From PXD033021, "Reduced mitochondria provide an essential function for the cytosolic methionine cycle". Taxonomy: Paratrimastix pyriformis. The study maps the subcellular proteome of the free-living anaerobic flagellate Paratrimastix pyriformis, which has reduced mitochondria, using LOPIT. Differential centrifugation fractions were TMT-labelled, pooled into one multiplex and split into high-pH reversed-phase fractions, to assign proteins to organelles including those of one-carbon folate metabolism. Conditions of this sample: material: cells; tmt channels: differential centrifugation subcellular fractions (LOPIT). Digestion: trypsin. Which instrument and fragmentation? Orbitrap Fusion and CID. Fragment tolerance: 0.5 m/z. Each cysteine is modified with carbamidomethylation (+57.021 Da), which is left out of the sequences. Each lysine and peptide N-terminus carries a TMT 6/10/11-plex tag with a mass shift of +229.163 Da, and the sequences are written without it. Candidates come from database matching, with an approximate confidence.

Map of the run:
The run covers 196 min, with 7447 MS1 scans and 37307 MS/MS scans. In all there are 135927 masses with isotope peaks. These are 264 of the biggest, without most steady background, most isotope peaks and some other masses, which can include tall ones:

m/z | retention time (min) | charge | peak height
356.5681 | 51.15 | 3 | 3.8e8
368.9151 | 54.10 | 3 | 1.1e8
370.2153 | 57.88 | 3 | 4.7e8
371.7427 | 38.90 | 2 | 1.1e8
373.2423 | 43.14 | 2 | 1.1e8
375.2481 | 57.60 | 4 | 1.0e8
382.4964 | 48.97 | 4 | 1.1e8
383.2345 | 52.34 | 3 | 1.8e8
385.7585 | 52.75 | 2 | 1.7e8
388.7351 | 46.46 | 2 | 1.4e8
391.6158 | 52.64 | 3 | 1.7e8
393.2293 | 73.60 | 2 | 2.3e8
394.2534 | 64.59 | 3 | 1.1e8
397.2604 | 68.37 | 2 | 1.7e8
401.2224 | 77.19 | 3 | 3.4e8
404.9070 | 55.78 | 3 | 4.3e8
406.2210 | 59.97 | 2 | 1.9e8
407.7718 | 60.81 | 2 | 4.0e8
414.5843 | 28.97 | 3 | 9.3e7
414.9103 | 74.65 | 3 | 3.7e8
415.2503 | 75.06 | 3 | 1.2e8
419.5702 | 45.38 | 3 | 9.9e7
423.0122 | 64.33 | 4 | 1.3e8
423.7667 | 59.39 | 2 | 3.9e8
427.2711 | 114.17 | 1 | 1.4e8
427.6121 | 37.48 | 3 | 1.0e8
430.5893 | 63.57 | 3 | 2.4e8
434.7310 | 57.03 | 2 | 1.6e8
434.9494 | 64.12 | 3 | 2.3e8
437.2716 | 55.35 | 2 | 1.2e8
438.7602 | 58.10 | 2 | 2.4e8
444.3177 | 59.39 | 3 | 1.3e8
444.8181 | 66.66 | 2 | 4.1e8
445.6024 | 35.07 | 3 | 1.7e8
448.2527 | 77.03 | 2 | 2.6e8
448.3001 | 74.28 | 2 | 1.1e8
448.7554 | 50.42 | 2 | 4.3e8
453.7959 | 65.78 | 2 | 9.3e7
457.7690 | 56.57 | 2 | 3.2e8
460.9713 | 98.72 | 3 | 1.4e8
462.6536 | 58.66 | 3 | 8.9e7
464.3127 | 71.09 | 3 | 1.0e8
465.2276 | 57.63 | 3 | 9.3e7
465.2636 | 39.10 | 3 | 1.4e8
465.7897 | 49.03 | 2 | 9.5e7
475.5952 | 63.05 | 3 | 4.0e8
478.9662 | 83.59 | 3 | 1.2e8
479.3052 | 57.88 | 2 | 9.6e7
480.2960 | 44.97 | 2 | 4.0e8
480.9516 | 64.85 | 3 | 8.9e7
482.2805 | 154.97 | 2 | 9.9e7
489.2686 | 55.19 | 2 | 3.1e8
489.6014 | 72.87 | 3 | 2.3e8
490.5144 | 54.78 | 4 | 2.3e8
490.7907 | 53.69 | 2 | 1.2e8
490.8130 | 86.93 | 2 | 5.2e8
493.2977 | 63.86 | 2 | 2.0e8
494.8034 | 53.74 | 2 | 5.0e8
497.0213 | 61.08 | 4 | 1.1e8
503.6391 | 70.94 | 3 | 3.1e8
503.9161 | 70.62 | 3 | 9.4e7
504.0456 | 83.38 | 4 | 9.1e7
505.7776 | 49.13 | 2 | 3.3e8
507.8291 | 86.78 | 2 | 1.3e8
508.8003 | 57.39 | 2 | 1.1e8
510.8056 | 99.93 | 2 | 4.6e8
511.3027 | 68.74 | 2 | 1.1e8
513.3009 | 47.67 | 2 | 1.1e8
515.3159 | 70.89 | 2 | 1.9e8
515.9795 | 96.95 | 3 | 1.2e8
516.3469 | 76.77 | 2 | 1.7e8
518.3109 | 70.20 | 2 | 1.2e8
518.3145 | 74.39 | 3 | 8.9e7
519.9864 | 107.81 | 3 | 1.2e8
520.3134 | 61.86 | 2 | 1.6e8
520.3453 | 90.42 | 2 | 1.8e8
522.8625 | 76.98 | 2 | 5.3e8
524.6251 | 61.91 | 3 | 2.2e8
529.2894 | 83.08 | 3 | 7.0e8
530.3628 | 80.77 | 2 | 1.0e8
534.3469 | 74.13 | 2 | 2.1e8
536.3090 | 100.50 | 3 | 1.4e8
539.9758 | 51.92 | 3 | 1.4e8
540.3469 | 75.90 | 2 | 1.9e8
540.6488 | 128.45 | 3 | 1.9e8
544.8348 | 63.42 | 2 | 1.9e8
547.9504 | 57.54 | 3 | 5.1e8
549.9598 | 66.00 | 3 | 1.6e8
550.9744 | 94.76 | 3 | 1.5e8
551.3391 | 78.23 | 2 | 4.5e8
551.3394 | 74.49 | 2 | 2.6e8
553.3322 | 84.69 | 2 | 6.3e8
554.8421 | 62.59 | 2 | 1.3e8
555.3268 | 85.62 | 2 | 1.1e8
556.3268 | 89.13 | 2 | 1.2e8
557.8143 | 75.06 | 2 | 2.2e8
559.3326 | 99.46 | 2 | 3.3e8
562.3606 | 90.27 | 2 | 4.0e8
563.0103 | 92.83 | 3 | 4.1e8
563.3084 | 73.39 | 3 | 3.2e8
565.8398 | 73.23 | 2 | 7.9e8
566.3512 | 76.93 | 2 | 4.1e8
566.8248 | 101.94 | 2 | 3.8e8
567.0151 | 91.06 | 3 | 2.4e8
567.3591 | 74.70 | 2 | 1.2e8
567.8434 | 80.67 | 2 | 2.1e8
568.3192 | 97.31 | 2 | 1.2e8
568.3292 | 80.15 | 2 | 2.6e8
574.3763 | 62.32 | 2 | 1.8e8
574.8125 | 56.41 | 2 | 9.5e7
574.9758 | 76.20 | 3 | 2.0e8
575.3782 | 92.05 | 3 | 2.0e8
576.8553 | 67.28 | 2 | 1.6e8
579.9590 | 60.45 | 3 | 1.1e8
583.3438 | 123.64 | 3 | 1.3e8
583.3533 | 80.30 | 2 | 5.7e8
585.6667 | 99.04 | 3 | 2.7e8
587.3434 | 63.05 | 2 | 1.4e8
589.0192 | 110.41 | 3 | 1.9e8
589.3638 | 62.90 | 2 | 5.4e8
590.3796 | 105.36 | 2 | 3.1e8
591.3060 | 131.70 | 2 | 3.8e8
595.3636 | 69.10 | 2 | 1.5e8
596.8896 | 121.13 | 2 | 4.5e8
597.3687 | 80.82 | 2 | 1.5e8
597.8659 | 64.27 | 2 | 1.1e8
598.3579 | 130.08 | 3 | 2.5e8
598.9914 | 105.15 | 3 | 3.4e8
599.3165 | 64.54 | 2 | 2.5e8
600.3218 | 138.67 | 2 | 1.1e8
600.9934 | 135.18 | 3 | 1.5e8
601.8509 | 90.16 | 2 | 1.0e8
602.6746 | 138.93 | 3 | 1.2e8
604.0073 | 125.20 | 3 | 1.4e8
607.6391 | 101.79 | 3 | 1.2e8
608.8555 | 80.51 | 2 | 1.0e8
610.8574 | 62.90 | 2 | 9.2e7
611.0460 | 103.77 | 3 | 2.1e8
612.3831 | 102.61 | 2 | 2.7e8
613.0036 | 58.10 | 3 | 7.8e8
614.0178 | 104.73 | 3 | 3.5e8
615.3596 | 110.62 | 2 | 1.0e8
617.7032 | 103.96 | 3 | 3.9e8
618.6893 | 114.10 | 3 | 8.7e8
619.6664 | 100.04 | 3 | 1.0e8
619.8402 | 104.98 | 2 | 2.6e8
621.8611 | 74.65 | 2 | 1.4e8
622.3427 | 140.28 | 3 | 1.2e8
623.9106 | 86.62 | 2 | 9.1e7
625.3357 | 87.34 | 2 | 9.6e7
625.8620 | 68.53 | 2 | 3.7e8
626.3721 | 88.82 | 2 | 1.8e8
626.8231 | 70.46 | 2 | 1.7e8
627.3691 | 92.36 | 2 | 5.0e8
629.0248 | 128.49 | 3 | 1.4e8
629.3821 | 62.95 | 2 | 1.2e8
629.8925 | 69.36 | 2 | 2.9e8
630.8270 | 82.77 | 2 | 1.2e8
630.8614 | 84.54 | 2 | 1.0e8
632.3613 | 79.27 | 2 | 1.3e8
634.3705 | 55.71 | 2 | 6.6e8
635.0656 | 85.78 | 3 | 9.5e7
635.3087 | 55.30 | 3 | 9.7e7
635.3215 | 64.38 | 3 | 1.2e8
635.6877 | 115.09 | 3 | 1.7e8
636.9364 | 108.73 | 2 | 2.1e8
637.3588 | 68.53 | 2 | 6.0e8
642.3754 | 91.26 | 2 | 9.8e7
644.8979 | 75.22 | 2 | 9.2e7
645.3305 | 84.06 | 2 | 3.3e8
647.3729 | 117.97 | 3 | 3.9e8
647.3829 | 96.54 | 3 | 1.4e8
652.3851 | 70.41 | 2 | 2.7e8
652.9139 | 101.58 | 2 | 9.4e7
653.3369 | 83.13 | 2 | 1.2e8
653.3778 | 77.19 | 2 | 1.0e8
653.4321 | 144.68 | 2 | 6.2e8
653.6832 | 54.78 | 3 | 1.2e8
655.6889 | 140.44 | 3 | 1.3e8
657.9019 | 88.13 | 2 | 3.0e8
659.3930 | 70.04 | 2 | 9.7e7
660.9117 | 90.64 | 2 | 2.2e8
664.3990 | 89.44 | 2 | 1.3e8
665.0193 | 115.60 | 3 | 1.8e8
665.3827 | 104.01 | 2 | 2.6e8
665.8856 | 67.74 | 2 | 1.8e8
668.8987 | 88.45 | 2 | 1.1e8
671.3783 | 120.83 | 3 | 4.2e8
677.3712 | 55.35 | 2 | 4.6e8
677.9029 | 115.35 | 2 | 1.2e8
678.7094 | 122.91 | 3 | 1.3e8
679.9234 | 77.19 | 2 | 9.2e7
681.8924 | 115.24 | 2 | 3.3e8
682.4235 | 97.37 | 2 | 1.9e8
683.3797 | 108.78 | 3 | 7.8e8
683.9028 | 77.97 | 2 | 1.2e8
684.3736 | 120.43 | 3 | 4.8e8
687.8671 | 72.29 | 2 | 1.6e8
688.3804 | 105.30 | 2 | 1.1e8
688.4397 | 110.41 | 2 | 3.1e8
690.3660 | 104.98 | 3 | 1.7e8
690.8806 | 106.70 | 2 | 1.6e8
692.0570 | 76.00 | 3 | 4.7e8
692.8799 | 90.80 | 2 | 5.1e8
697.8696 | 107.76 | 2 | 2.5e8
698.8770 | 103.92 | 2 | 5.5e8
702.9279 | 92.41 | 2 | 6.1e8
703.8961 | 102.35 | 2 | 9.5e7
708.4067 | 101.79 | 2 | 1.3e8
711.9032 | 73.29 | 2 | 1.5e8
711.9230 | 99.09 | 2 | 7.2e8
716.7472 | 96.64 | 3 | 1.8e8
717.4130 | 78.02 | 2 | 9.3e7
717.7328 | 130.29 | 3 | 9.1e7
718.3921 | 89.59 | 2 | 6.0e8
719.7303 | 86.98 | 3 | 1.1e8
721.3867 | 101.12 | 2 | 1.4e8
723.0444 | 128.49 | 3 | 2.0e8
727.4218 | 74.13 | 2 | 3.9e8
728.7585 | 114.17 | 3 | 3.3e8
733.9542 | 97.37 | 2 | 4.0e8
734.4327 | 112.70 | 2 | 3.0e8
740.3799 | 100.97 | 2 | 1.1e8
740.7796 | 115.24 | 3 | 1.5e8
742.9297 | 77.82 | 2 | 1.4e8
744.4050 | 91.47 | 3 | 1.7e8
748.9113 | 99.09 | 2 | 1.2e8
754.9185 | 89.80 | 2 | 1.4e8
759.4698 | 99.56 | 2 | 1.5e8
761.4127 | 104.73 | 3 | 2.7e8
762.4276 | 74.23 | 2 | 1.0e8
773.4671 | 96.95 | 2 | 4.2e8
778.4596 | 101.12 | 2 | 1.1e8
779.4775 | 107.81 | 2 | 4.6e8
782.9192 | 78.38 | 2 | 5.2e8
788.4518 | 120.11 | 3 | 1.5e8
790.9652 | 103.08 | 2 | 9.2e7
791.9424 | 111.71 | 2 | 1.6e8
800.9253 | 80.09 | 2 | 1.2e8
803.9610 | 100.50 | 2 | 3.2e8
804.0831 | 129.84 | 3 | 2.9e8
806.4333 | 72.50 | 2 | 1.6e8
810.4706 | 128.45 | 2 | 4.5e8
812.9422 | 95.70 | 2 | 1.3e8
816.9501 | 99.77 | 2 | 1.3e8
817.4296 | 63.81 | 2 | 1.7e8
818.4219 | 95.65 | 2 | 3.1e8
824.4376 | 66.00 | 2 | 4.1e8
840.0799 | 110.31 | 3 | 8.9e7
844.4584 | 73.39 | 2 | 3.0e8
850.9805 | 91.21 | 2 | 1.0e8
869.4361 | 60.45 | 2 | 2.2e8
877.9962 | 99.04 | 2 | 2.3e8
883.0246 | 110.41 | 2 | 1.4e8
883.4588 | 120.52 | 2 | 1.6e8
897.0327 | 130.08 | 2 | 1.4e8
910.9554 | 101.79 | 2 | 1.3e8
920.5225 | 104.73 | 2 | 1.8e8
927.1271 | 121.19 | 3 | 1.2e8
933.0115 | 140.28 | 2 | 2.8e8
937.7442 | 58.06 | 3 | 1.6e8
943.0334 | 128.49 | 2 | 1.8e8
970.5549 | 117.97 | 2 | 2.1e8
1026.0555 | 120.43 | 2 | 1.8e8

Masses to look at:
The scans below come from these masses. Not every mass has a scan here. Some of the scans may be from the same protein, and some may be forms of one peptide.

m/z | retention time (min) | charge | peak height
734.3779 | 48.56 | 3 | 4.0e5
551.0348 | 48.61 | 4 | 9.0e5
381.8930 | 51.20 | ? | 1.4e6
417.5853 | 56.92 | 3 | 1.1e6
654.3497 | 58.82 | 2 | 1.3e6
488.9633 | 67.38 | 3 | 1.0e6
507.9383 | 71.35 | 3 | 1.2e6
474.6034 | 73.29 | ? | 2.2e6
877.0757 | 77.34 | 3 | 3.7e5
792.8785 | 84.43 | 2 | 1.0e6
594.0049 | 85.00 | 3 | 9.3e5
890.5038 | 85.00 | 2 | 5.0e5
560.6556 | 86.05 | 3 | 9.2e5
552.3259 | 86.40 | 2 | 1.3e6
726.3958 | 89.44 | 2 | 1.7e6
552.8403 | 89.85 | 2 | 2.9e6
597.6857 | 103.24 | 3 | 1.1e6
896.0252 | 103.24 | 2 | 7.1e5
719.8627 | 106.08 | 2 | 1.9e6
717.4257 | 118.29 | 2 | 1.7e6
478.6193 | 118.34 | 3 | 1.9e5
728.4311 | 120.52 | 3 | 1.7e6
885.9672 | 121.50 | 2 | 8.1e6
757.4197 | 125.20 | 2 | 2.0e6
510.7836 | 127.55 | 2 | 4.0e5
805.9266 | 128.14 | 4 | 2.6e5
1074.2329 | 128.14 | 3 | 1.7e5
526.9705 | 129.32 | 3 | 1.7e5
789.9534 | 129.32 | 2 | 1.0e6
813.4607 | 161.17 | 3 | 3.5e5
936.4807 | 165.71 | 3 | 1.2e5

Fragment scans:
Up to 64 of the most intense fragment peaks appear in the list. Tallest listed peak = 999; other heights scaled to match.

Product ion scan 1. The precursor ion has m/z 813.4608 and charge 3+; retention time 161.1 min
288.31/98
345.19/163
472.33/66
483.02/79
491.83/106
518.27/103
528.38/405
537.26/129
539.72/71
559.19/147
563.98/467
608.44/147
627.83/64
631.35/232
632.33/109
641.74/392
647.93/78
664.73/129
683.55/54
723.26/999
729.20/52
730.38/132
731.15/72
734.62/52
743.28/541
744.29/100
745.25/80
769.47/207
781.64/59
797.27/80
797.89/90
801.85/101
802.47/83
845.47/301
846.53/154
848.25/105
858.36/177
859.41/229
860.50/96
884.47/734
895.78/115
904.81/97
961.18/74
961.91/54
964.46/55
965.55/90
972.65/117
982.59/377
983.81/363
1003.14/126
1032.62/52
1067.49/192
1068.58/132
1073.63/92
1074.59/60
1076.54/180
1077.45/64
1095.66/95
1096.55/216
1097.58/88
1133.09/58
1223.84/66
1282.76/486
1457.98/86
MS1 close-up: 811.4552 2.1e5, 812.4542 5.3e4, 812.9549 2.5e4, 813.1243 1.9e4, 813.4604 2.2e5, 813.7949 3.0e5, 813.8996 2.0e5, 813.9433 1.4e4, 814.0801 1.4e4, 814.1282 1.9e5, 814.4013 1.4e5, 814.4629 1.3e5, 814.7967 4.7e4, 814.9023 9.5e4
Matched peaks: 288.31 -> y2; 845.47 -> y7; 982.59 -> y8; 491.83 -> y8++; 1095.66 -> y9; 1223.84 -> y10; 647.93 -> y11++; 683.55 -> y12++; 730.38 -> b4; 859.41 -> b5; 972.65 -> b6; 1073.63 -> b7; 537.26 -> b7++; 608.44 -> b9++; 797.89 -> b12++; 848.25 -> b13++; 1076.54 -> b17++; 1133.09 -> b18++; 964.46 -> y8-H2O; 965.55 -> y8-NH3; 781.64 -> y14-H2O++; 518.27 -> y4 or b2; 631.35 -> y5 or b3; 904.81 -> y16++ or b14++; 846.53 -> y7 M+1; 860.50 -> b5 M+1; 1074.59 -> b7 M+1
First choice: QCLVELTAAQLHTLLTELR, very high, 99%

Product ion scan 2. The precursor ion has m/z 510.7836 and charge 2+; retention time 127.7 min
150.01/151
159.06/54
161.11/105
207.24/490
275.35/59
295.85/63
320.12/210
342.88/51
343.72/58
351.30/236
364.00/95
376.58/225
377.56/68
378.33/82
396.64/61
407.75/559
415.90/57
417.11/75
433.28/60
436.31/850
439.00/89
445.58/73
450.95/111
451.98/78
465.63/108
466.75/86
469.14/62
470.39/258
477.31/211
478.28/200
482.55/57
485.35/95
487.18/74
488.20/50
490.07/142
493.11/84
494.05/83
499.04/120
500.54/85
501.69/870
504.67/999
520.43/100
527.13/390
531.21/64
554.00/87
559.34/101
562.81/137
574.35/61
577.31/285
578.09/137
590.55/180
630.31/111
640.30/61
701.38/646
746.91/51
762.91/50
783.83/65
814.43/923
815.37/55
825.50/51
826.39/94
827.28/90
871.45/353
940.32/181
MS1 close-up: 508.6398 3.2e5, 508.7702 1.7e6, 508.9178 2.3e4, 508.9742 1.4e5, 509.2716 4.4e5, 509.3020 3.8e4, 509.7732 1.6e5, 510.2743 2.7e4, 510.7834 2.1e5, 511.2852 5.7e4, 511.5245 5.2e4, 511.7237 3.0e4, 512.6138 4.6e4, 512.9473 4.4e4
Matched peaks: 150.01 -> y1; 320.12 -> y3; 559.34 -> b3; 630.31 -> b4; 701.38 -> b5; 814.43 -> b6; 871.45 -> b7; 531.21 -> a3; 501.69 -> p-H2O++; 815.37 -> b6 M+1
First choice: SLEAALGM, moderate, 75%; else anything else, very low, 25%

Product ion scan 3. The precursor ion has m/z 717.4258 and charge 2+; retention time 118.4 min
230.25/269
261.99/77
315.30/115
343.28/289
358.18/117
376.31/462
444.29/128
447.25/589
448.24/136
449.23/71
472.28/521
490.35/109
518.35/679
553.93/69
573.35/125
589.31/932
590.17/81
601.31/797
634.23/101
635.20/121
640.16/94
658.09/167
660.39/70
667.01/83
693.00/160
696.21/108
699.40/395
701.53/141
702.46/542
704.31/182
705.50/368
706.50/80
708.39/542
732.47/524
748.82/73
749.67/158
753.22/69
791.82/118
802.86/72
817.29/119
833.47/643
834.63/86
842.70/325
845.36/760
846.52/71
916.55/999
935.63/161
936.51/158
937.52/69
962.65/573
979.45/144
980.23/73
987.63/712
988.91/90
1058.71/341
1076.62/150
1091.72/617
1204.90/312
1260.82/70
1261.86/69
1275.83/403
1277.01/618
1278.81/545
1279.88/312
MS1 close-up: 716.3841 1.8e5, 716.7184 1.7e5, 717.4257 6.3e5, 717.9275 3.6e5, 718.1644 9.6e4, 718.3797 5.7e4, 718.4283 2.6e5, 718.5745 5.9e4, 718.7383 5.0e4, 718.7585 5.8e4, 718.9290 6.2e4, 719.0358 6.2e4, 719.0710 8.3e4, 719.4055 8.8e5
Matched peaks: 376.31 -> y1; 447.25 -> y2; 518.35 -> y3; 589.31 -> y4; 702.46 -> y5; 833.47 -> y6; 962.65 -> y7; 1091.72 -> y8; 343.28 -> b1; 472.28 -> b2; 601.31 -> b3; 732.47 -> b4; 845.36 -> b5; 916.55 -> b6; 987.63 -> b7; 1058.71 -> b8; 358.18 -> y1-H2O; 315.30 -> a1; 444.29 -> a2; 573.35 -> a3; 708.39 -> p-H2O++; 448.24 -> y2 M+1; 590.17 -> y4 M+1; 834.63 -> y6 M+1; 846.52 -> b5 M+1
First choice: LEEMLAAAK, very high, 99%

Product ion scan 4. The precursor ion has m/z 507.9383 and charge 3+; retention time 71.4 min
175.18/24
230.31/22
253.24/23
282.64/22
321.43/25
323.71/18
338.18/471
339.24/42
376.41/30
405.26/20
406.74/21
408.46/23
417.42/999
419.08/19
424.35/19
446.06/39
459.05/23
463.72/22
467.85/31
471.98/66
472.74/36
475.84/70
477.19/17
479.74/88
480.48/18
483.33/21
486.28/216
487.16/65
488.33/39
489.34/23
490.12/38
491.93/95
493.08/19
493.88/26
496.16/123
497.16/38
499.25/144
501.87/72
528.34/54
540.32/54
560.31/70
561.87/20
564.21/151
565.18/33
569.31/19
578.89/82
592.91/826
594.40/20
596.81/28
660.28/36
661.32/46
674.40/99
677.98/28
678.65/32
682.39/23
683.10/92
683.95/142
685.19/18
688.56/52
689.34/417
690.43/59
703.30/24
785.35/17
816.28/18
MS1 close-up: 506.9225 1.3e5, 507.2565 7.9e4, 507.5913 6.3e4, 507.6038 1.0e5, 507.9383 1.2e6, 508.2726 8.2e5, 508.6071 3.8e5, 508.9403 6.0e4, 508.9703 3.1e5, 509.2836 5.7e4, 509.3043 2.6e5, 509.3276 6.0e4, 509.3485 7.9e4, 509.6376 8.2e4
Matched peaks: 175.18 -> y1; 338.18 -> y2; 564.21 -> y4; 417.42 -> y6++; 560.31 -> b3; 689.34 -> b4; 479.74 -> b6++; 528.34 -> b7++; 592.91 -> b8++; 674.40 -> b9++; 565.18 -> y4 M+1; 690.43 -> b4 M+1
First choice: GSWELRPEYR, moderate, 75%; else anything else, very low, 25%

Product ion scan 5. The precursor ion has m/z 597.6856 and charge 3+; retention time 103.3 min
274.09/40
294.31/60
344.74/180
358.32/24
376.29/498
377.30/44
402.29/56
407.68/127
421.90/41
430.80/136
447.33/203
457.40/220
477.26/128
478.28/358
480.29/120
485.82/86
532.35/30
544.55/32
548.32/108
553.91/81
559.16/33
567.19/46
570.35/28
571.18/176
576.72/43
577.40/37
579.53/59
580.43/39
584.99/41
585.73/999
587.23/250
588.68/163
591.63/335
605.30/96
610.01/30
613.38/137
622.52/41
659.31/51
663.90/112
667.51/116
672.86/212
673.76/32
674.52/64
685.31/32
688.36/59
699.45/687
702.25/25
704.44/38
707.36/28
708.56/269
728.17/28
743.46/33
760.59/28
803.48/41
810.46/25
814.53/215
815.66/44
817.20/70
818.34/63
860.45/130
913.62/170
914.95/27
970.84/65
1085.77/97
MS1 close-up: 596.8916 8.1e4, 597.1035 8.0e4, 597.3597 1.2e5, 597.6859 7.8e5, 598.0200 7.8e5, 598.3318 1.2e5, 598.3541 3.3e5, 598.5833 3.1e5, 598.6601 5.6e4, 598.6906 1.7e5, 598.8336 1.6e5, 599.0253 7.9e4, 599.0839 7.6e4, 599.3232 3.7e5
Matched peaks: 376.29 -> y1; 447.33 -> y2; 548.32 -> y3; 605.30 -> y4; 667.51 -> b4; 814.53 -> b5; 913.62 -> b6; 457.40 -> b6++; 485.82 -> b7++; 1085.77 -> b8; 622.52 -> b10++; 672.86 -> b11++; 803.48 -> y6-H2O; 860.45 -> y7-H2O; 430.80 -> y7-H2O++; 480.29 -> y8-H2O++; 553.91 -> y9-H2O++; 613.38 -> b10-H2O++; 663.90 -> b11-H2O++; 699.45 -> b12-H2O++; 708.56 -> b12++ or y12-H2O++; 591.63 -> p-H2O+++; 377.30 -> y1 M+1; 815.66 -> b5 M+1
First choice: QPVLFVGDTGTAK, very high, 99%

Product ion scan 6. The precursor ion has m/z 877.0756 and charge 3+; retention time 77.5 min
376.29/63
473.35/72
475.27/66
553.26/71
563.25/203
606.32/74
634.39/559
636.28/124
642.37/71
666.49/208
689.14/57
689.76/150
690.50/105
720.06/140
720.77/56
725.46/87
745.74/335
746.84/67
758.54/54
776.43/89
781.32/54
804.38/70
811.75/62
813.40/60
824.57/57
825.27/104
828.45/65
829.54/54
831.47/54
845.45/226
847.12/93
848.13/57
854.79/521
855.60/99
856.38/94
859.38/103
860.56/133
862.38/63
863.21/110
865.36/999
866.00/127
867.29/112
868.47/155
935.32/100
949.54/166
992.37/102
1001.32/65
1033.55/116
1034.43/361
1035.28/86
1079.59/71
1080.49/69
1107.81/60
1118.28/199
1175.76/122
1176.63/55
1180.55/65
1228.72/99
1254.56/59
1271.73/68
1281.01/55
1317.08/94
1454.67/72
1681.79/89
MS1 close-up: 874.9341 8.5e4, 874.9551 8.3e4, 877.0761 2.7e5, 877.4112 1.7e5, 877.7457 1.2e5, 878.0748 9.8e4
Matched peaks: 553.26 -> y5; 666.49 -> y6; 781.32 -> y7; 949.54 -> y9; 475.27 -> y9++; 1175.76 -> y11; 725.46 -> y14++; 804.38 -> b7; 935.32 -> b8; 992.37 -> b9; 1079.59 -> b10; 1180.55 -> b11; 1454.67 -> b14; 1107.81 -> b21++; 1271.73 -> y13-H2O; 636.28 -> y13-H2O++; 690.50 -> b13-H2O++; 1176.63 -> y11 M+1
First choice: AASAGCGMGSTCGGPEPADLHGLAR, high, 90%

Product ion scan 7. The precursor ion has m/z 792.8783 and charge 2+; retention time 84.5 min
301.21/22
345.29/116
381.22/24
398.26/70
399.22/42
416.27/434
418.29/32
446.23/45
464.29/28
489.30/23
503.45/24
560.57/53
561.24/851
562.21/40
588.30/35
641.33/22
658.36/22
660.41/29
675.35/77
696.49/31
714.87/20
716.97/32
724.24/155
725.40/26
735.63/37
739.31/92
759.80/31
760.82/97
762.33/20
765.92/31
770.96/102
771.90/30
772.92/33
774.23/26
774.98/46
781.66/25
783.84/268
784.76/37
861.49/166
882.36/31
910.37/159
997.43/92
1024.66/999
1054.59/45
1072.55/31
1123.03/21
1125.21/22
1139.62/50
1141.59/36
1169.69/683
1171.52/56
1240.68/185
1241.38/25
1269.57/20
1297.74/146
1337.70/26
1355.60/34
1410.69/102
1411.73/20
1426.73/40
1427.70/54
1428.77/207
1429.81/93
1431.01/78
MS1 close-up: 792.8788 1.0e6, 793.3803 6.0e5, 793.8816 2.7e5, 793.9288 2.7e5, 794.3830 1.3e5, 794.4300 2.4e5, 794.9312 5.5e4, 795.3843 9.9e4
Matched peaks: 416.27 -> y3; 588.30 -> y5; 675.35 -> y6; 861.49 -> y7; 1024.66 -> y8; 1139.62 -> y9; 1240.68 -> y10; 345.29 -> b1; 446.23 -> b2; 561.24 -> b3; 724.24 -> b4; 910.37 -> b5; 997.43 -> b6; 1054.59 -> b7; 1169.69 -> b8; 1297.74 -> b9; 1410.69 -> b10; 398.26 -> y3-H2O; 658.36 -> y6-NH3; 418.29 -> a2; 696.49 -> a4; 1141.59 -> a8; 1269.57 -> a9; 783.84 -> p-H2O++; 562.21 -> b3 M+1; 725.40 -> b4 M+1; 1411.73 -> b10 M+1
First choice: DTDYWSGDQIR, very high, 99%

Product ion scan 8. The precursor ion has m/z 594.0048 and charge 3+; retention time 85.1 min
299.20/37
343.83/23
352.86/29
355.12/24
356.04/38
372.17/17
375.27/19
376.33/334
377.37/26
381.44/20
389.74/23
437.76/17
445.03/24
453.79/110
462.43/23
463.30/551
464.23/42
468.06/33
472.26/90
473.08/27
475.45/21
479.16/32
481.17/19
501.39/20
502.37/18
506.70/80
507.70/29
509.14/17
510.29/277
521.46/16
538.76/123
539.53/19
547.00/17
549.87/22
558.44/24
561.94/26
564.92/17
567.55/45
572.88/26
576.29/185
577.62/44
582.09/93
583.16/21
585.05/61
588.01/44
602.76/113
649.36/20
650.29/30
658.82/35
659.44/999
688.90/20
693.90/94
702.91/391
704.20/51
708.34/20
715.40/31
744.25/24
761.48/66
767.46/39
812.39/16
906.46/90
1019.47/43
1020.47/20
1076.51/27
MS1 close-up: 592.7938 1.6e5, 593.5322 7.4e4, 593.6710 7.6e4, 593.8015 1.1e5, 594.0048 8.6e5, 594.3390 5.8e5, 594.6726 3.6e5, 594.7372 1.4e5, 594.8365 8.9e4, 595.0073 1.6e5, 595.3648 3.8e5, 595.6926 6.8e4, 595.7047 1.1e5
Matched peaks: 376.33 -> y1; 463.30 -> y2; 576.29 -> y3; 761.48 -> y5; 649.36 -> b3; 906.46 -> b5; 453.79 -> b5++; 1019.47 -> b6; 510.29 -> b6++; 1076.51 -> b7; 538.76 -> b7++; 602.76 -> b8++; 659.44 -> b9++; 702.91 -> b10++; 693.90 -> b10-H2O++; 377.37 -> y1 M+1; 464.23 -> y2 M+1; 1020.47 -> b6 M+1
First choice: QYQEQLGQLSK, very high, 99%

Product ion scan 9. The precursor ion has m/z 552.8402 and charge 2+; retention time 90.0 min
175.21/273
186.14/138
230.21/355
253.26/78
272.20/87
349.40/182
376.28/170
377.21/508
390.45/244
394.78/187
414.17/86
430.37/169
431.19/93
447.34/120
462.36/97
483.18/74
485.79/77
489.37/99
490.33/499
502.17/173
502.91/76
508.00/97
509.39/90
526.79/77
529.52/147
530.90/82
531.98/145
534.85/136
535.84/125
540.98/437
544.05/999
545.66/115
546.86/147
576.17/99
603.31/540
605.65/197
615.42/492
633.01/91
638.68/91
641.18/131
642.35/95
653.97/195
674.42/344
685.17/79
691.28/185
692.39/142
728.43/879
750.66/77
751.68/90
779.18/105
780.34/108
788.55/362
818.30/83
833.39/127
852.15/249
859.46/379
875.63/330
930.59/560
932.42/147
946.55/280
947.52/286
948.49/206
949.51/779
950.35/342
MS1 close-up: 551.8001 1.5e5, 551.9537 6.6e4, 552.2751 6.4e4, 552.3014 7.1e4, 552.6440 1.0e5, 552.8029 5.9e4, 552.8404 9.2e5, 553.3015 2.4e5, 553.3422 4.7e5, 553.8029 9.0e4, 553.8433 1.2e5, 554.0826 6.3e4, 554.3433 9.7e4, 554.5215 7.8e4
Matched peaks: 175.21 -> y1; 431.19 -> y4; 502.17 -> y5; 615.42 -> y6; 728.43 -> y7; 377.21 -> b1; 490.33 -> b2; 603.31 -> b3; 674.42 -> b4; 788.55 -> b5; 859.46 -> b6; 930.59 -> b7; 414.17 -> y4-NH3; 462.36 -> a2; 544.05 -> p-H2O++
First choice: FILANAAR, very high, 99%

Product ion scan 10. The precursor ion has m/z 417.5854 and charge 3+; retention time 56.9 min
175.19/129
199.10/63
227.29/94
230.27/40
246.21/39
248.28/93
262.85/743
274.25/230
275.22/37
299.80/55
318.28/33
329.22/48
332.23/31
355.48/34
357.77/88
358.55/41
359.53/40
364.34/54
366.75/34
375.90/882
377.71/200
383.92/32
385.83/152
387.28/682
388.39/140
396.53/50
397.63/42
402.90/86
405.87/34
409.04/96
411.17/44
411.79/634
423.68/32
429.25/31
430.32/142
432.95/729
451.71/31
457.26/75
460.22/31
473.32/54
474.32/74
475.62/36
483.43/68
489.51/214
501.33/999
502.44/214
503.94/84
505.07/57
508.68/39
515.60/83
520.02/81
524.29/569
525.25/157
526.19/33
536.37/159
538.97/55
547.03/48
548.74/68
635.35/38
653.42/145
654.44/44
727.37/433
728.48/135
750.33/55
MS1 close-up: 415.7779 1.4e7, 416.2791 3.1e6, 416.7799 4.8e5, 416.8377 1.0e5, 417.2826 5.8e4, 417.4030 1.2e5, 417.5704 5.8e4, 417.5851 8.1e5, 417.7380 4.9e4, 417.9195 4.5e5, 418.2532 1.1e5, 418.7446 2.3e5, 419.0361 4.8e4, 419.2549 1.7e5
Matched peaks: 175.19 -> y1; 274.25 -> y2; 387.28 -> y3; 524.29 -> y4; 262.85 -> y4++; 653.42 -> y5; 375.90 -> y6++; 329.22 -> b1; 430.32 -> b2; 501.33 -> b3; 727.37 -> b5; 432.95 -> b6++; 489.51 -> b7++; 538.97 -> b8++; 473.32 -> a3; 388.39 -> y3 M+1; 502.44 -> b3 M+1; 525.25 -> y4 M+1; 654.44 -> y5 M+1; 728.48 -> b5 M+1
First choice: VTAPEHLVR, very high, 99%

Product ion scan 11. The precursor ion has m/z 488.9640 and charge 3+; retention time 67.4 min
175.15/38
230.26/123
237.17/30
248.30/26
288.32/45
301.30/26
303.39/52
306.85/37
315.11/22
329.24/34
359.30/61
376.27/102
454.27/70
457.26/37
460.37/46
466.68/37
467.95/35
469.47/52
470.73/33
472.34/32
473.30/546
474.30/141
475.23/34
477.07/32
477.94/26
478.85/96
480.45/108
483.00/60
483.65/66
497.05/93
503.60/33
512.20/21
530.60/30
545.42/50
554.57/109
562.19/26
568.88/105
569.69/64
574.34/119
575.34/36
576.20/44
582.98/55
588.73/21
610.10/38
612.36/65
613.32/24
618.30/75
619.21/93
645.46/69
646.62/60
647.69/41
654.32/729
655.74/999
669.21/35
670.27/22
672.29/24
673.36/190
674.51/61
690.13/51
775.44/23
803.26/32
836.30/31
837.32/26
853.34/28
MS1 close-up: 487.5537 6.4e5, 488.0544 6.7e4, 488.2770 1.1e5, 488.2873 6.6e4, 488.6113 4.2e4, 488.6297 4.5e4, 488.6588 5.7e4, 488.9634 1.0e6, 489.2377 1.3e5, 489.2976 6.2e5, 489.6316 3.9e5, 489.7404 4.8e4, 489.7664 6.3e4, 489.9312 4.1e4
Matched peaks: 376.27 -> y1; 473.30 -> y2; 568.88 -> y7++; 329.24 -> b1; 460.37 -> b2; 574.34 -> b3; 673.36 -> b4; 836.30 -> b5; 497.05 -> b6++; 474.30 -> y2 M+1; 575.34 -> b3 M+1; 674.51 -> b4 M+1
First choice: VMNVYRPK, very high, 99%

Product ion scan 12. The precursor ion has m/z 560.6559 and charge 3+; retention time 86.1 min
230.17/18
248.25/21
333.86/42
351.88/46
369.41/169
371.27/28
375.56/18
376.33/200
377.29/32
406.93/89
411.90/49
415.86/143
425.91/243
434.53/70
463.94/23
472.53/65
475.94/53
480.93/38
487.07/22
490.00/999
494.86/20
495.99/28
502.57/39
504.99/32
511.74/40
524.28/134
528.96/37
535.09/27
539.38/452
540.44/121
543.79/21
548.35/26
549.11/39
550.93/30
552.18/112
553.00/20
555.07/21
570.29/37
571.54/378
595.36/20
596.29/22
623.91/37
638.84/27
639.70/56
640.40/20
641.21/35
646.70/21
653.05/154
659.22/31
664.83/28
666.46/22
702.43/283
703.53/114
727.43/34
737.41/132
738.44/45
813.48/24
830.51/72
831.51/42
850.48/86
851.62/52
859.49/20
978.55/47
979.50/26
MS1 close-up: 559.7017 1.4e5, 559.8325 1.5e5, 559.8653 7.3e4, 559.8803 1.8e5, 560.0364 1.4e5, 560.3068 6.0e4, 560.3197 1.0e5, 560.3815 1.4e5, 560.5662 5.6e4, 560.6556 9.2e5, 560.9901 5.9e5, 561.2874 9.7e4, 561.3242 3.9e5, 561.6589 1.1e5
Matched peaks: 376.33 -> y1; 539.38 -> y2; 702.43 -> y3; 830.51 -> y4; 415.86 -> y4++; 595.36 -> b3; 666.46 -> b4; 737.41 -> b5; 369.41 -> b5++; 850.48 -> b6; 425.91 -> b6++; 978.55 -> b7; 490.00 -> b7++; 571.54 -> b8++; 653.05 -> b9++; 813.48 -> y4-NH3; 377.29 -> y1 M+1; 540.44 -> y2 M+1; 703.53 -> y3 M+1; 738.44 -> b5 M+1; 831.51 -> y4 M+1; 851.62 -> b6 M+1; 979.50 -> b7 M+1
First choice: HLDAALQYYK, very high, 99%

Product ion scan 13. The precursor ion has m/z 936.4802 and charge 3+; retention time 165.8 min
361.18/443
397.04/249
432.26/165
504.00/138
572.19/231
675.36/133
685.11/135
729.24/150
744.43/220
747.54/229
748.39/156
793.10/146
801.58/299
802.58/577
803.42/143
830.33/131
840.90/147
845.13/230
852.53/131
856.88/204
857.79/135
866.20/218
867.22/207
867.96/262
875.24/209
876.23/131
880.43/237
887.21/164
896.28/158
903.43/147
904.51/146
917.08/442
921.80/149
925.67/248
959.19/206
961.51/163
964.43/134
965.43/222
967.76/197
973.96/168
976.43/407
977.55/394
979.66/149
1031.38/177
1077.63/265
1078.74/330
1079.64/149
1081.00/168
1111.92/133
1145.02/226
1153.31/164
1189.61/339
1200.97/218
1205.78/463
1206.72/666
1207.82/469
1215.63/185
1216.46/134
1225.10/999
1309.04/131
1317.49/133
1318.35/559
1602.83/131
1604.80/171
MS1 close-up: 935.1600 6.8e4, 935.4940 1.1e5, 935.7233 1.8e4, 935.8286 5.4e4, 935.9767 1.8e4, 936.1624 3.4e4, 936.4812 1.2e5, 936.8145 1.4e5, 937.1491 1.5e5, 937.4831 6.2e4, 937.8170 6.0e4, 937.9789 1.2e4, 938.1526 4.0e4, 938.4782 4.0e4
Matched peaks: 361.18 -> y2; 432.26 -> y3; 747.54 -> y6; 875.24 -> y7; 976.43 -> y8; 1206.72 -> y10; 1602.83 -> y14; 866.20 -> y15++; 572.19 -> b3; 1077.63 -> b8; 1205.78 -> b9; 1031.38 -> b17++; 1153.31 -> b19++; 1317.49 -> b22++; 1189.61 -> y10-NH3; 801.58 -> b13++ or a6; 876.23 -> y7 M+1; 1207.82 -> y10 M+1
First choice: LTQLSGTFQPLADMVTQDEAAWR, high, 90%

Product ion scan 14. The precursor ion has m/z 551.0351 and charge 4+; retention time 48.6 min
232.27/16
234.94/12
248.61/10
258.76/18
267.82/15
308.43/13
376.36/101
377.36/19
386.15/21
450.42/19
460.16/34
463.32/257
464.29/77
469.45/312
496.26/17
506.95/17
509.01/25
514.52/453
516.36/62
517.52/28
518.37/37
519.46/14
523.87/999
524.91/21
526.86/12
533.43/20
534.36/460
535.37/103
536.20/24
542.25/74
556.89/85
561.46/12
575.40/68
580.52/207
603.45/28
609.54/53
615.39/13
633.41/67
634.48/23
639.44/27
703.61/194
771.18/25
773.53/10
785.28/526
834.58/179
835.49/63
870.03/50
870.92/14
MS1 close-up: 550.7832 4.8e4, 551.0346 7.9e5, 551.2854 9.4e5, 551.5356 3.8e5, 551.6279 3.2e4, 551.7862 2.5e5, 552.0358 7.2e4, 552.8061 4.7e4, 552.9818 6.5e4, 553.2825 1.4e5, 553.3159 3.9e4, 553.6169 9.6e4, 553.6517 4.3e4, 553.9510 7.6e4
Matched peaks: 376.36 -> y1; 463.32 -> y2; 534.36 -> y3; 633.41 -> y4; 771.18 -> b4; 386.15 -> b4++; 575.40 -> b7++; 639.44 -> b8++; 703.61 -> b9++; 469.45 -> b9+++; 785.28 -> b10++; 523.87 -> b10+++; 834.58 -> b11++; 556.89 -> b11+++; 870.03 -> b12++; 580.52 -> b12+++; 516.36 -> y3-H2O; 377.36 -> y1 M+1; 464.29 -> y2 M+1; 517.52 -> y3-H2O M+1; 535.37 -> y3 M+1; 634.48 -> y4 M+1
First choice: EHCDQIHQQYVASK, very high, 99%

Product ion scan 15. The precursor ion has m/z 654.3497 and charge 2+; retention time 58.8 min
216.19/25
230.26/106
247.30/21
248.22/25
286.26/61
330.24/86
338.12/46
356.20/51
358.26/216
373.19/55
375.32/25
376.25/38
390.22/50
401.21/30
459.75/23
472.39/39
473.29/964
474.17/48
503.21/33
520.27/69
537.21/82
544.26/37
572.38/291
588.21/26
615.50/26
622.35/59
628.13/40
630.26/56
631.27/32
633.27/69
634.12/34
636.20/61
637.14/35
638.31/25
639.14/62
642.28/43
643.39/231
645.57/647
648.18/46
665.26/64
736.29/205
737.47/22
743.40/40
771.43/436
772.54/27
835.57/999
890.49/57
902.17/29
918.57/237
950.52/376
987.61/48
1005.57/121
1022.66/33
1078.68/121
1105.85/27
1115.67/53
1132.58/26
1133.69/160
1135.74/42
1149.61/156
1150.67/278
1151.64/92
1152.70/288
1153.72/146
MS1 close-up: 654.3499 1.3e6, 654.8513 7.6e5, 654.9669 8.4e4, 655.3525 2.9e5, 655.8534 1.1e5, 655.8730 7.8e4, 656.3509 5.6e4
Matched peaks: 390.22 -> y3; 537.21 -> y4; 736.29 -> y6; 835.57 -> y7; 950.52 -> y8; 358.26 -> b1; 473.29 -> b2; 572.38 -> b3; 643.39 -> b4; 771.43 -> b5; 918.57 -> b6; 1005.57 -> b7; 1133.69 -> b8; 286.26 -> y2-NH3; 373.19 -> y3-NH3; 520.27 -> y4-NH3; 987.61 -> b7-H2O; 1115.67 -> b8-H2O; 330.24 -> a1; 544.26 -> a3; 890.49 -> a6; 645.57 -> p-H2O++; 474.17 -> b2 M+1; 737.47 -> y6 M+1; 772.54 -> b5 M+1
First choice: QDVAQFSQR, very high, 99%

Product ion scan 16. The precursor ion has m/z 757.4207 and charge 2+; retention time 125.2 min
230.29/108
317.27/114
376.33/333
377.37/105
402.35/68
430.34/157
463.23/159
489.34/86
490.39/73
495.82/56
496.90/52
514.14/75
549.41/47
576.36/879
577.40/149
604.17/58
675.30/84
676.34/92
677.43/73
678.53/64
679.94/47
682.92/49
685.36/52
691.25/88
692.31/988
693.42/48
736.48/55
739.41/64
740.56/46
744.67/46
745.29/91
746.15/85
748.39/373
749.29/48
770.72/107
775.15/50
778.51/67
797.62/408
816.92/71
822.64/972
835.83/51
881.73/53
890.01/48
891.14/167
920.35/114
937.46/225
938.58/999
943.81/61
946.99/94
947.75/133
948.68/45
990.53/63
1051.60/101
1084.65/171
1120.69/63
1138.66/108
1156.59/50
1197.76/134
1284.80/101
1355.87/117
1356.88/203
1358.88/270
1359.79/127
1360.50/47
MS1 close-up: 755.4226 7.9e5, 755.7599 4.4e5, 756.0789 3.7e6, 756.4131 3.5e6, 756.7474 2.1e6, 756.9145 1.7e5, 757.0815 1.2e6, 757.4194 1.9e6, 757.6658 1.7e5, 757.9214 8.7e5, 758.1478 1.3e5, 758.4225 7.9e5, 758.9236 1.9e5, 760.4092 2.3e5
Matched peaks: 376.33 -> y1; 463.23 -> y2; 576.36 -> y3; 691.25 -> y4; 822.64 -> y5; 937.46 -> y6; 1084.65 -> y7; 1197.76 -> y8; 317.27 -> b1; 430.34 -> b2; 692.31 -> b4; 938.58 -> b6; 1051.60 -> b7; 1138.66 -> b8; 1120.69 -> b8-H2O; 402.35 -> a2; 549.41 -> a3; 920.35 -> b6-H2O or y6-NH3; 748.39 -> p-H2O++; 377.37 -> y1 M+1; 693.42 -> b4 M+1
First choice: SLFDMDLSK, very high, 99%

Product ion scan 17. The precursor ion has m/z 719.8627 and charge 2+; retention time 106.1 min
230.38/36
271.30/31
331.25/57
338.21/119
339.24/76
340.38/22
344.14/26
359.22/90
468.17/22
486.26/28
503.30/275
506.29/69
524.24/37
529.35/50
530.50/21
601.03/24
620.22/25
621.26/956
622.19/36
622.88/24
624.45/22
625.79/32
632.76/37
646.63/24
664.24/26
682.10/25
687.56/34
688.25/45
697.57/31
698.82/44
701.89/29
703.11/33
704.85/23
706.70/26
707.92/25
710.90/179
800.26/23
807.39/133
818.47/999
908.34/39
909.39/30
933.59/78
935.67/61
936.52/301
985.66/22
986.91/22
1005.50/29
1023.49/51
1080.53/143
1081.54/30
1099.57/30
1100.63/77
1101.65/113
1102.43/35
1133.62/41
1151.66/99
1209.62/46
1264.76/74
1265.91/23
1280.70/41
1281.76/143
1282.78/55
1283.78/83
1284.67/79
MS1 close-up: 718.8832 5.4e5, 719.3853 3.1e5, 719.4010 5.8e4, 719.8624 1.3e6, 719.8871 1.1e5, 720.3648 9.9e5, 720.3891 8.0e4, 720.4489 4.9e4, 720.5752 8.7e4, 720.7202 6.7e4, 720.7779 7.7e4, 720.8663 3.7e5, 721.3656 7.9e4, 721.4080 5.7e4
Matched peaks: 503.30 -> y4; 818.47 -> y6; 933.59 -> y7; 1080.53 -> y8; 359.22 -> b1; 506.29 -> b2; 621.26 -> b3; 807.39 -> b4; 936.52 -> b5; 1023.49 -> b6; 1151.66 -> b7; 1264.76 -> b8; 486.26 -> y4-NH3; 1005.50 -> b6-H2O; 1133.62 -> b7-H2O; 331.25 -> a1; 710.90 -> p-H2O++; 622.19 -> b3 M+1; 1081.54 -> y8 M+1; 1265.91 -> b8 M+1
First choice: EFDWESQLR, very high, 99%

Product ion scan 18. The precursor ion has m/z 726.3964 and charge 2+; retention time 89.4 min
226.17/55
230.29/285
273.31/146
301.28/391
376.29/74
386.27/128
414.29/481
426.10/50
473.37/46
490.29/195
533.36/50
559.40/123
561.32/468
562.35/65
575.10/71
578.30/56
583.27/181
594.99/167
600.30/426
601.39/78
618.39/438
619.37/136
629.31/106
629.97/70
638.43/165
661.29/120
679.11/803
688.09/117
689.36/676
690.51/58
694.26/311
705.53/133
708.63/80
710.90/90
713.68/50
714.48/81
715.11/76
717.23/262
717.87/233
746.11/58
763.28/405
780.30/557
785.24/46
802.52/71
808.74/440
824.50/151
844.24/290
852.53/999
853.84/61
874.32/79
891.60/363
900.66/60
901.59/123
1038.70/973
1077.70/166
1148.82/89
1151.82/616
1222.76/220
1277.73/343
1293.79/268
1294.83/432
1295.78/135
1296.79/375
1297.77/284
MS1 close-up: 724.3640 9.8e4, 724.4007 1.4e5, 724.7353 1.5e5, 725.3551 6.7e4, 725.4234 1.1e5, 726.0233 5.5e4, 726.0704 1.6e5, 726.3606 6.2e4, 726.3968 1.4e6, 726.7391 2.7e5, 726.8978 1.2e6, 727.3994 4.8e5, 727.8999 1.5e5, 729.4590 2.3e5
Matched peaks: 600.30 -> y5; 763.28 -> y6; 891.60 -> y7; 1038.70 -> y8; 1151.82 -> y9; 301.28 -> b1; 414.29 -> b2; 561.32 -> b3; 689.36 -> b4; 852.53 -> b5; 1077.70 -> b7; 1148.82 -> b8; 1277.73 -> b9; 583.27 -> y5-NH3; 874.32 -> y7-NH3; 273.31 -> a1; 386.27 -> a2; 533.36 -> a3; 661.29 -> a4; 824.50 -> a5; 717.23 -> p-H2O++; 562.35 -> b3 M+1; 601.39 -> y5 M+1; 690.51 -> b4 M+1
First choice: AIFQYPQAER, very high, 99%

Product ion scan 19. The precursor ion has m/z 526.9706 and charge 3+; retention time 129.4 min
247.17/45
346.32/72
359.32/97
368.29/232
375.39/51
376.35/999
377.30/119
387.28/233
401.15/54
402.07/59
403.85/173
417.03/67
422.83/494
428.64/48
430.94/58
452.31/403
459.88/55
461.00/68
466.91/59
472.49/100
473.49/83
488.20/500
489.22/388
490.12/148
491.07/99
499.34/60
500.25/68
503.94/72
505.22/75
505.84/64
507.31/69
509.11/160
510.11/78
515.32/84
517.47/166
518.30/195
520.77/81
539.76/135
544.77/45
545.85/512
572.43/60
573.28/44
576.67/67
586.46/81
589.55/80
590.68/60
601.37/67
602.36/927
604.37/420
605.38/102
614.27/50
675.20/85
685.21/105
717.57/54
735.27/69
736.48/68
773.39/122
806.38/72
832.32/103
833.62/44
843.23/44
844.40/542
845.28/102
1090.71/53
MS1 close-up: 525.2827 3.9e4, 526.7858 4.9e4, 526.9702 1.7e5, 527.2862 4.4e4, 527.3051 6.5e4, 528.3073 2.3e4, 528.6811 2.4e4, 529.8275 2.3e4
Matched peaks: 376.35 -> y1; 604.37 -> y3; 735.27 -> y4; 368.29 -> y4++; 806.38 -> y5; 403.85 -> y5++; 773.39 -> b5; 387.28 -> b5++; 844.40 -> b6; 422.83 -> b6++; 602.36 -> b9++; 586.46 -> y3-H2O; 488.20 -> b7++ or y7++; 377.30 -> y1 M+1; 845.28 -> b6 M+1
First choice: IFDPAAMDLK, very high, 99%

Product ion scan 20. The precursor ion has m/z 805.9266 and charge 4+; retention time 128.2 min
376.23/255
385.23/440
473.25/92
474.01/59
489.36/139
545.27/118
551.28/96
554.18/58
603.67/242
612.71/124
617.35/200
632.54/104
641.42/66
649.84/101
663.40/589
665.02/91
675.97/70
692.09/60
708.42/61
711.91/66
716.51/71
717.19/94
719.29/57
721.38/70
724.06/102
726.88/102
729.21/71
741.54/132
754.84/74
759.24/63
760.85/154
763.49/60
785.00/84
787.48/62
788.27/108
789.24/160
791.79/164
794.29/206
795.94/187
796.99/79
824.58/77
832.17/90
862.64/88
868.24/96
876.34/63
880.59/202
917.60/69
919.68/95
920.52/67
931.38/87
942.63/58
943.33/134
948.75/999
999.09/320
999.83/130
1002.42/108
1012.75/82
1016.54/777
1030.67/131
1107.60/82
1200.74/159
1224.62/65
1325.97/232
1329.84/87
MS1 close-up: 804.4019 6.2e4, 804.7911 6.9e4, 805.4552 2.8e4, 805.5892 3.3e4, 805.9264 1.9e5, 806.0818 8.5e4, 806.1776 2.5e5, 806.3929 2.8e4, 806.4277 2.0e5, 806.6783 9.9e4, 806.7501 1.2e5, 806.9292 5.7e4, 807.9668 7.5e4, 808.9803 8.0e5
Matched peaks: 376.23 -> y1; 489.36 -> y2; 617.35 -> y3; 716.51 -> y4; 794.29 -> y14++; 948.75 -> y17++; 999.09 -> y18++; 1224.62 -> b9; 663.40 -> b10++; 785.00 -> y14-H2O++; 1107.60 -> b8-H2O; 1200.74 -> b22-H2O++; 763.49 -> a5
First choice: VDYIACSSVTPPDTPTGAVGEASVQLK, high, 90%

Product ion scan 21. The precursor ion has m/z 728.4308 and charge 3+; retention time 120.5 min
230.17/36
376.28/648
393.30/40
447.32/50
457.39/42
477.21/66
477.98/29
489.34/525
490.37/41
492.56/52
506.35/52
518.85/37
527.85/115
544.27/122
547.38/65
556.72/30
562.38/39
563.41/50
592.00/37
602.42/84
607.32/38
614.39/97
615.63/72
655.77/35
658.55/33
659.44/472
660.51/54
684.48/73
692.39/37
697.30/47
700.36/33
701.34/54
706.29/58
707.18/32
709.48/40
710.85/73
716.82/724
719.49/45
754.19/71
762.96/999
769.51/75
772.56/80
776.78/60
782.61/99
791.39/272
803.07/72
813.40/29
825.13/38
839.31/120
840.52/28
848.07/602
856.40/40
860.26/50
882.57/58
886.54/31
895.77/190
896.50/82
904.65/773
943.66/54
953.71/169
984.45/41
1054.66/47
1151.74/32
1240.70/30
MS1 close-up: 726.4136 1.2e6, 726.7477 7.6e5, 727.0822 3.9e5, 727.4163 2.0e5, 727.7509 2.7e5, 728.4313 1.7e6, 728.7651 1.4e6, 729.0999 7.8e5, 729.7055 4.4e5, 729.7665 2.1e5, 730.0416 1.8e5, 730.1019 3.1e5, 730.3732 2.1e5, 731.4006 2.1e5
Matched peaks: 376.28 -> y1; 489.34 -> y2; 602.42 -> y3; 659.44 -> y4; 772.56 -> y5; 886.54 -> y6; 943.66 -> y7; 457.39 -> b2; 544.27 -> b3; 769.51 -> b5; 882.57 -> b6; 953.71 -> b7; 1240.70 -> b10; 762.96 -> b13++; 791.39 -> b14++; 848.07 -> b15++; 904.65 -> b16++; 782.61 -> b14-H2O++; 895.77 -> b16-H2O++; 527.85 -> b8++ or y8-H2O++; 839.31 -> b15-H2O++ or b15-NH3++; 490.37 -> y2 M+1; 660.51 -> y4 M+1
First choice: NLSPQLATGEGNLGLIK, very high, 99%

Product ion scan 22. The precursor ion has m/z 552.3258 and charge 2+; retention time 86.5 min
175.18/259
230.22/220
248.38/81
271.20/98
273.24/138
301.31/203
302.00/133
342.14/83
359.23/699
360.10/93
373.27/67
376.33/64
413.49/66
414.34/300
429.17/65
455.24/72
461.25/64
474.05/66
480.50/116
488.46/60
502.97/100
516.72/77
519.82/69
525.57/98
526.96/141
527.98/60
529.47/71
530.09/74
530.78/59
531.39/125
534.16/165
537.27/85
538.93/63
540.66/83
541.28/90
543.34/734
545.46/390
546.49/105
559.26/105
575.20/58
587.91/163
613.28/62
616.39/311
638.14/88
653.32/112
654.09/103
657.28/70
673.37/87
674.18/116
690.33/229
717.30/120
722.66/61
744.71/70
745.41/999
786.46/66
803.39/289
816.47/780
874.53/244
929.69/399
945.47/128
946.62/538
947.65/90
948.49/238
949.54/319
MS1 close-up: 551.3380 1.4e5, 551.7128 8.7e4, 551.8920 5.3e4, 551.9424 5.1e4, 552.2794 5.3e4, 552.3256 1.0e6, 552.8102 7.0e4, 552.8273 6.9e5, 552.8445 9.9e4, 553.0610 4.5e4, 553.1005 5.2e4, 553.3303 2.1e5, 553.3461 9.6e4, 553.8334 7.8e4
Matched peaks: 175.18 -> y1; 359.23 -> y3; 559.26 -> y5; 690.33 -> y6; 803.39 -> y7; 301.31 -> b1; 414.34 -> b2; 545.46 -> b3; 616.39 -> b4; 745.41 -> b5; 816.47 -> b6; 929.69 -> b7; 673.37 -> y6-NH3; 786.46 -> y7-NH3; 273.24 -> a1; 271.20 -> y2-NH3 or y5-H2O++; 543.34 -> p-H2O++; 360.10 -> y3 M+1; 546.49 -> b3 M+1
First choice: ALMAEALR, very high, 99%

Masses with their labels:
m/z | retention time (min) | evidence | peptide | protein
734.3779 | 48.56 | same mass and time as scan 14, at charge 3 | EHCDQIHQQYVASK | COMM domain-containing protein (A0ABQ8URS3)
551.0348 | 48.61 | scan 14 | EHCDQIHQQYVASK | COMM domain-containing protein (A0ABQ8URS3)
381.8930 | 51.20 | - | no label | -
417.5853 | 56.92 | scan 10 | VTAPEHLVR | Dynein-1-alpha heavy chain (A0ABQ8UIC2)
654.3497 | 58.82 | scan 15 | QDVAQFSQR | Dynein-1-alpha heavy chain (A0ABQ8UIC2)
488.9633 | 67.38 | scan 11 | VMNVYRPK | Dynein-1-alpha heavy chain (A0ABQ8UIC2)
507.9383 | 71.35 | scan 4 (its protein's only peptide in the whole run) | GSWELRPEYR (uncertain) | Transcription initiation factor TFIIF subunit beta (A0ABQ8UE14), if the peptide is right (rests on one peptide)
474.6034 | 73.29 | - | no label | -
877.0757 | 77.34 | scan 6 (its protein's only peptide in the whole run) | AASAGCGMGSTCGGPEPADLHGLAR | Uncharacterized protein (A0ABQ8UTM7) (rests on one peptide)
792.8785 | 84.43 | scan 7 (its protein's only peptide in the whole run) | DTDYWSGDQIR | LsmAD domain-containing protein (A0ABQ8UU71) (rests on one peptide)
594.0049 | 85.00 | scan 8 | QYQEQLGQLSK | Dynein-1-alpha heavy chain (A0ABQ8UIC2)
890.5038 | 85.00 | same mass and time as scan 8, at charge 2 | QYQEQLGQLSK | Dynein-1-alpha heavy chain (A0ABQ8UIC2)
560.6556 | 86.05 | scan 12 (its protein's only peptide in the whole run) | HLDAALQYYK | KIF-binding protein (A0ABQ8UHD1) (rests on one peptide)
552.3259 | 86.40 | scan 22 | ALMAEALR | Dynein-1-alpha heavy chain (A0ABQ8UIC2)
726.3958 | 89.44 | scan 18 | AIFQYPQAER | Dynein-1-alpha heavy chain (A0ABQ8UIC2)
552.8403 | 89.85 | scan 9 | FILANAAR | COMM domain-containing protein (A0ABQ8URS3)
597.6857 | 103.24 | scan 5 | QPVLFVGDTGTAK | Dynein-1-alpha heavy chain (A0ABQ8UIC2)
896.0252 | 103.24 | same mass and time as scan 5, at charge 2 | QPVLFVGDTGTAK | Dynein-1-alpha heavy chain (A0ABQ8UIC2)
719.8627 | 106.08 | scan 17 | EFDWESQLR | Dynein-1-alpha heavy chain (A0ABQ8UIC2)
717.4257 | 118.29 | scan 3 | LEEMLAAAK | Dynein-1-alpha heavy chain (A0ABQ8UIC2)
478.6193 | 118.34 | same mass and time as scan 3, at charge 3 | LEEMLAAAK | Dynein-1-alpha heavy chain (A0ABQ8UIC2)
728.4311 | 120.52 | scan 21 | NLSPQLATGEGNLGLIK | Dynein-1-alpha heavy chain (A0ABQ8UIC2)
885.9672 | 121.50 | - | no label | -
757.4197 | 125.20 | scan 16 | SLFDMDLSK | Dynein-1-alpha heavy chain (A0ABQ8UIC2)
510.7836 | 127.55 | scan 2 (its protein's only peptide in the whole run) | SLEAALGM (uncertain) | Charged multivesicular body protein 4b (A0ABQ8UWB9), if the peptide is right (rests on one peptide)
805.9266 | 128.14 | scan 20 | VDYIACSSVTPPDTPTGAVGEASVQLK | COMM domain-containing protein (A0ABQ8URS3)
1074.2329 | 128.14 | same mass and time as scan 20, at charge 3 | VDYIACSSVTPPDTPTGAVGEASVQLK | COMM domain-containing protein (A0ABQ8URS3)
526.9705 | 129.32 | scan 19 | IFDPAAMDLK | Dynein-1-alpha heavy chain (A0ABQ8UIC2)
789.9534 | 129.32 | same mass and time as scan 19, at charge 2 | IFDPAAMDLK | Dynein-1-alpha heavy chain (A0ABQ8UIC2)
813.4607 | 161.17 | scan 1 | QCLVELTAAQLHTLLTELR | COMM domain-containing protein (A0ABQ8URS3)
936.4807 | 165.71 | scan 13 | LTQLSGTFQPLADMVTQDEAAWR | Dynein-1-alpha heavy chain (A0ABQ8UIC2)

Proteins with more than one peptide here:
- Scans 1, 9, 14 and 20: 4 peptides of COMM domain-containing protein (PAPYR_2134, A0ABQ8URS3). These scans cover residues 74-81, 101-114, 138-164 and 181-199 of its 221 residues.
- Scans 3, 5, 8, 10, 11, 13, 15, 16, 17, 18, 19, 21 and 22: 13 peptides of Dynein-1-alpha heavy chain (PAPYR_6141, A0ABQ8UIC2). These scans cover residues 149-165, 228-237, 1258-1265, 1283-1291, 1322-1332, 1471-1479, 1805-1814, 1910-1918, 2606-2618, 2664-2671, 2832-2840, 3509-3517 and 4027-4049 of its 4770 residues.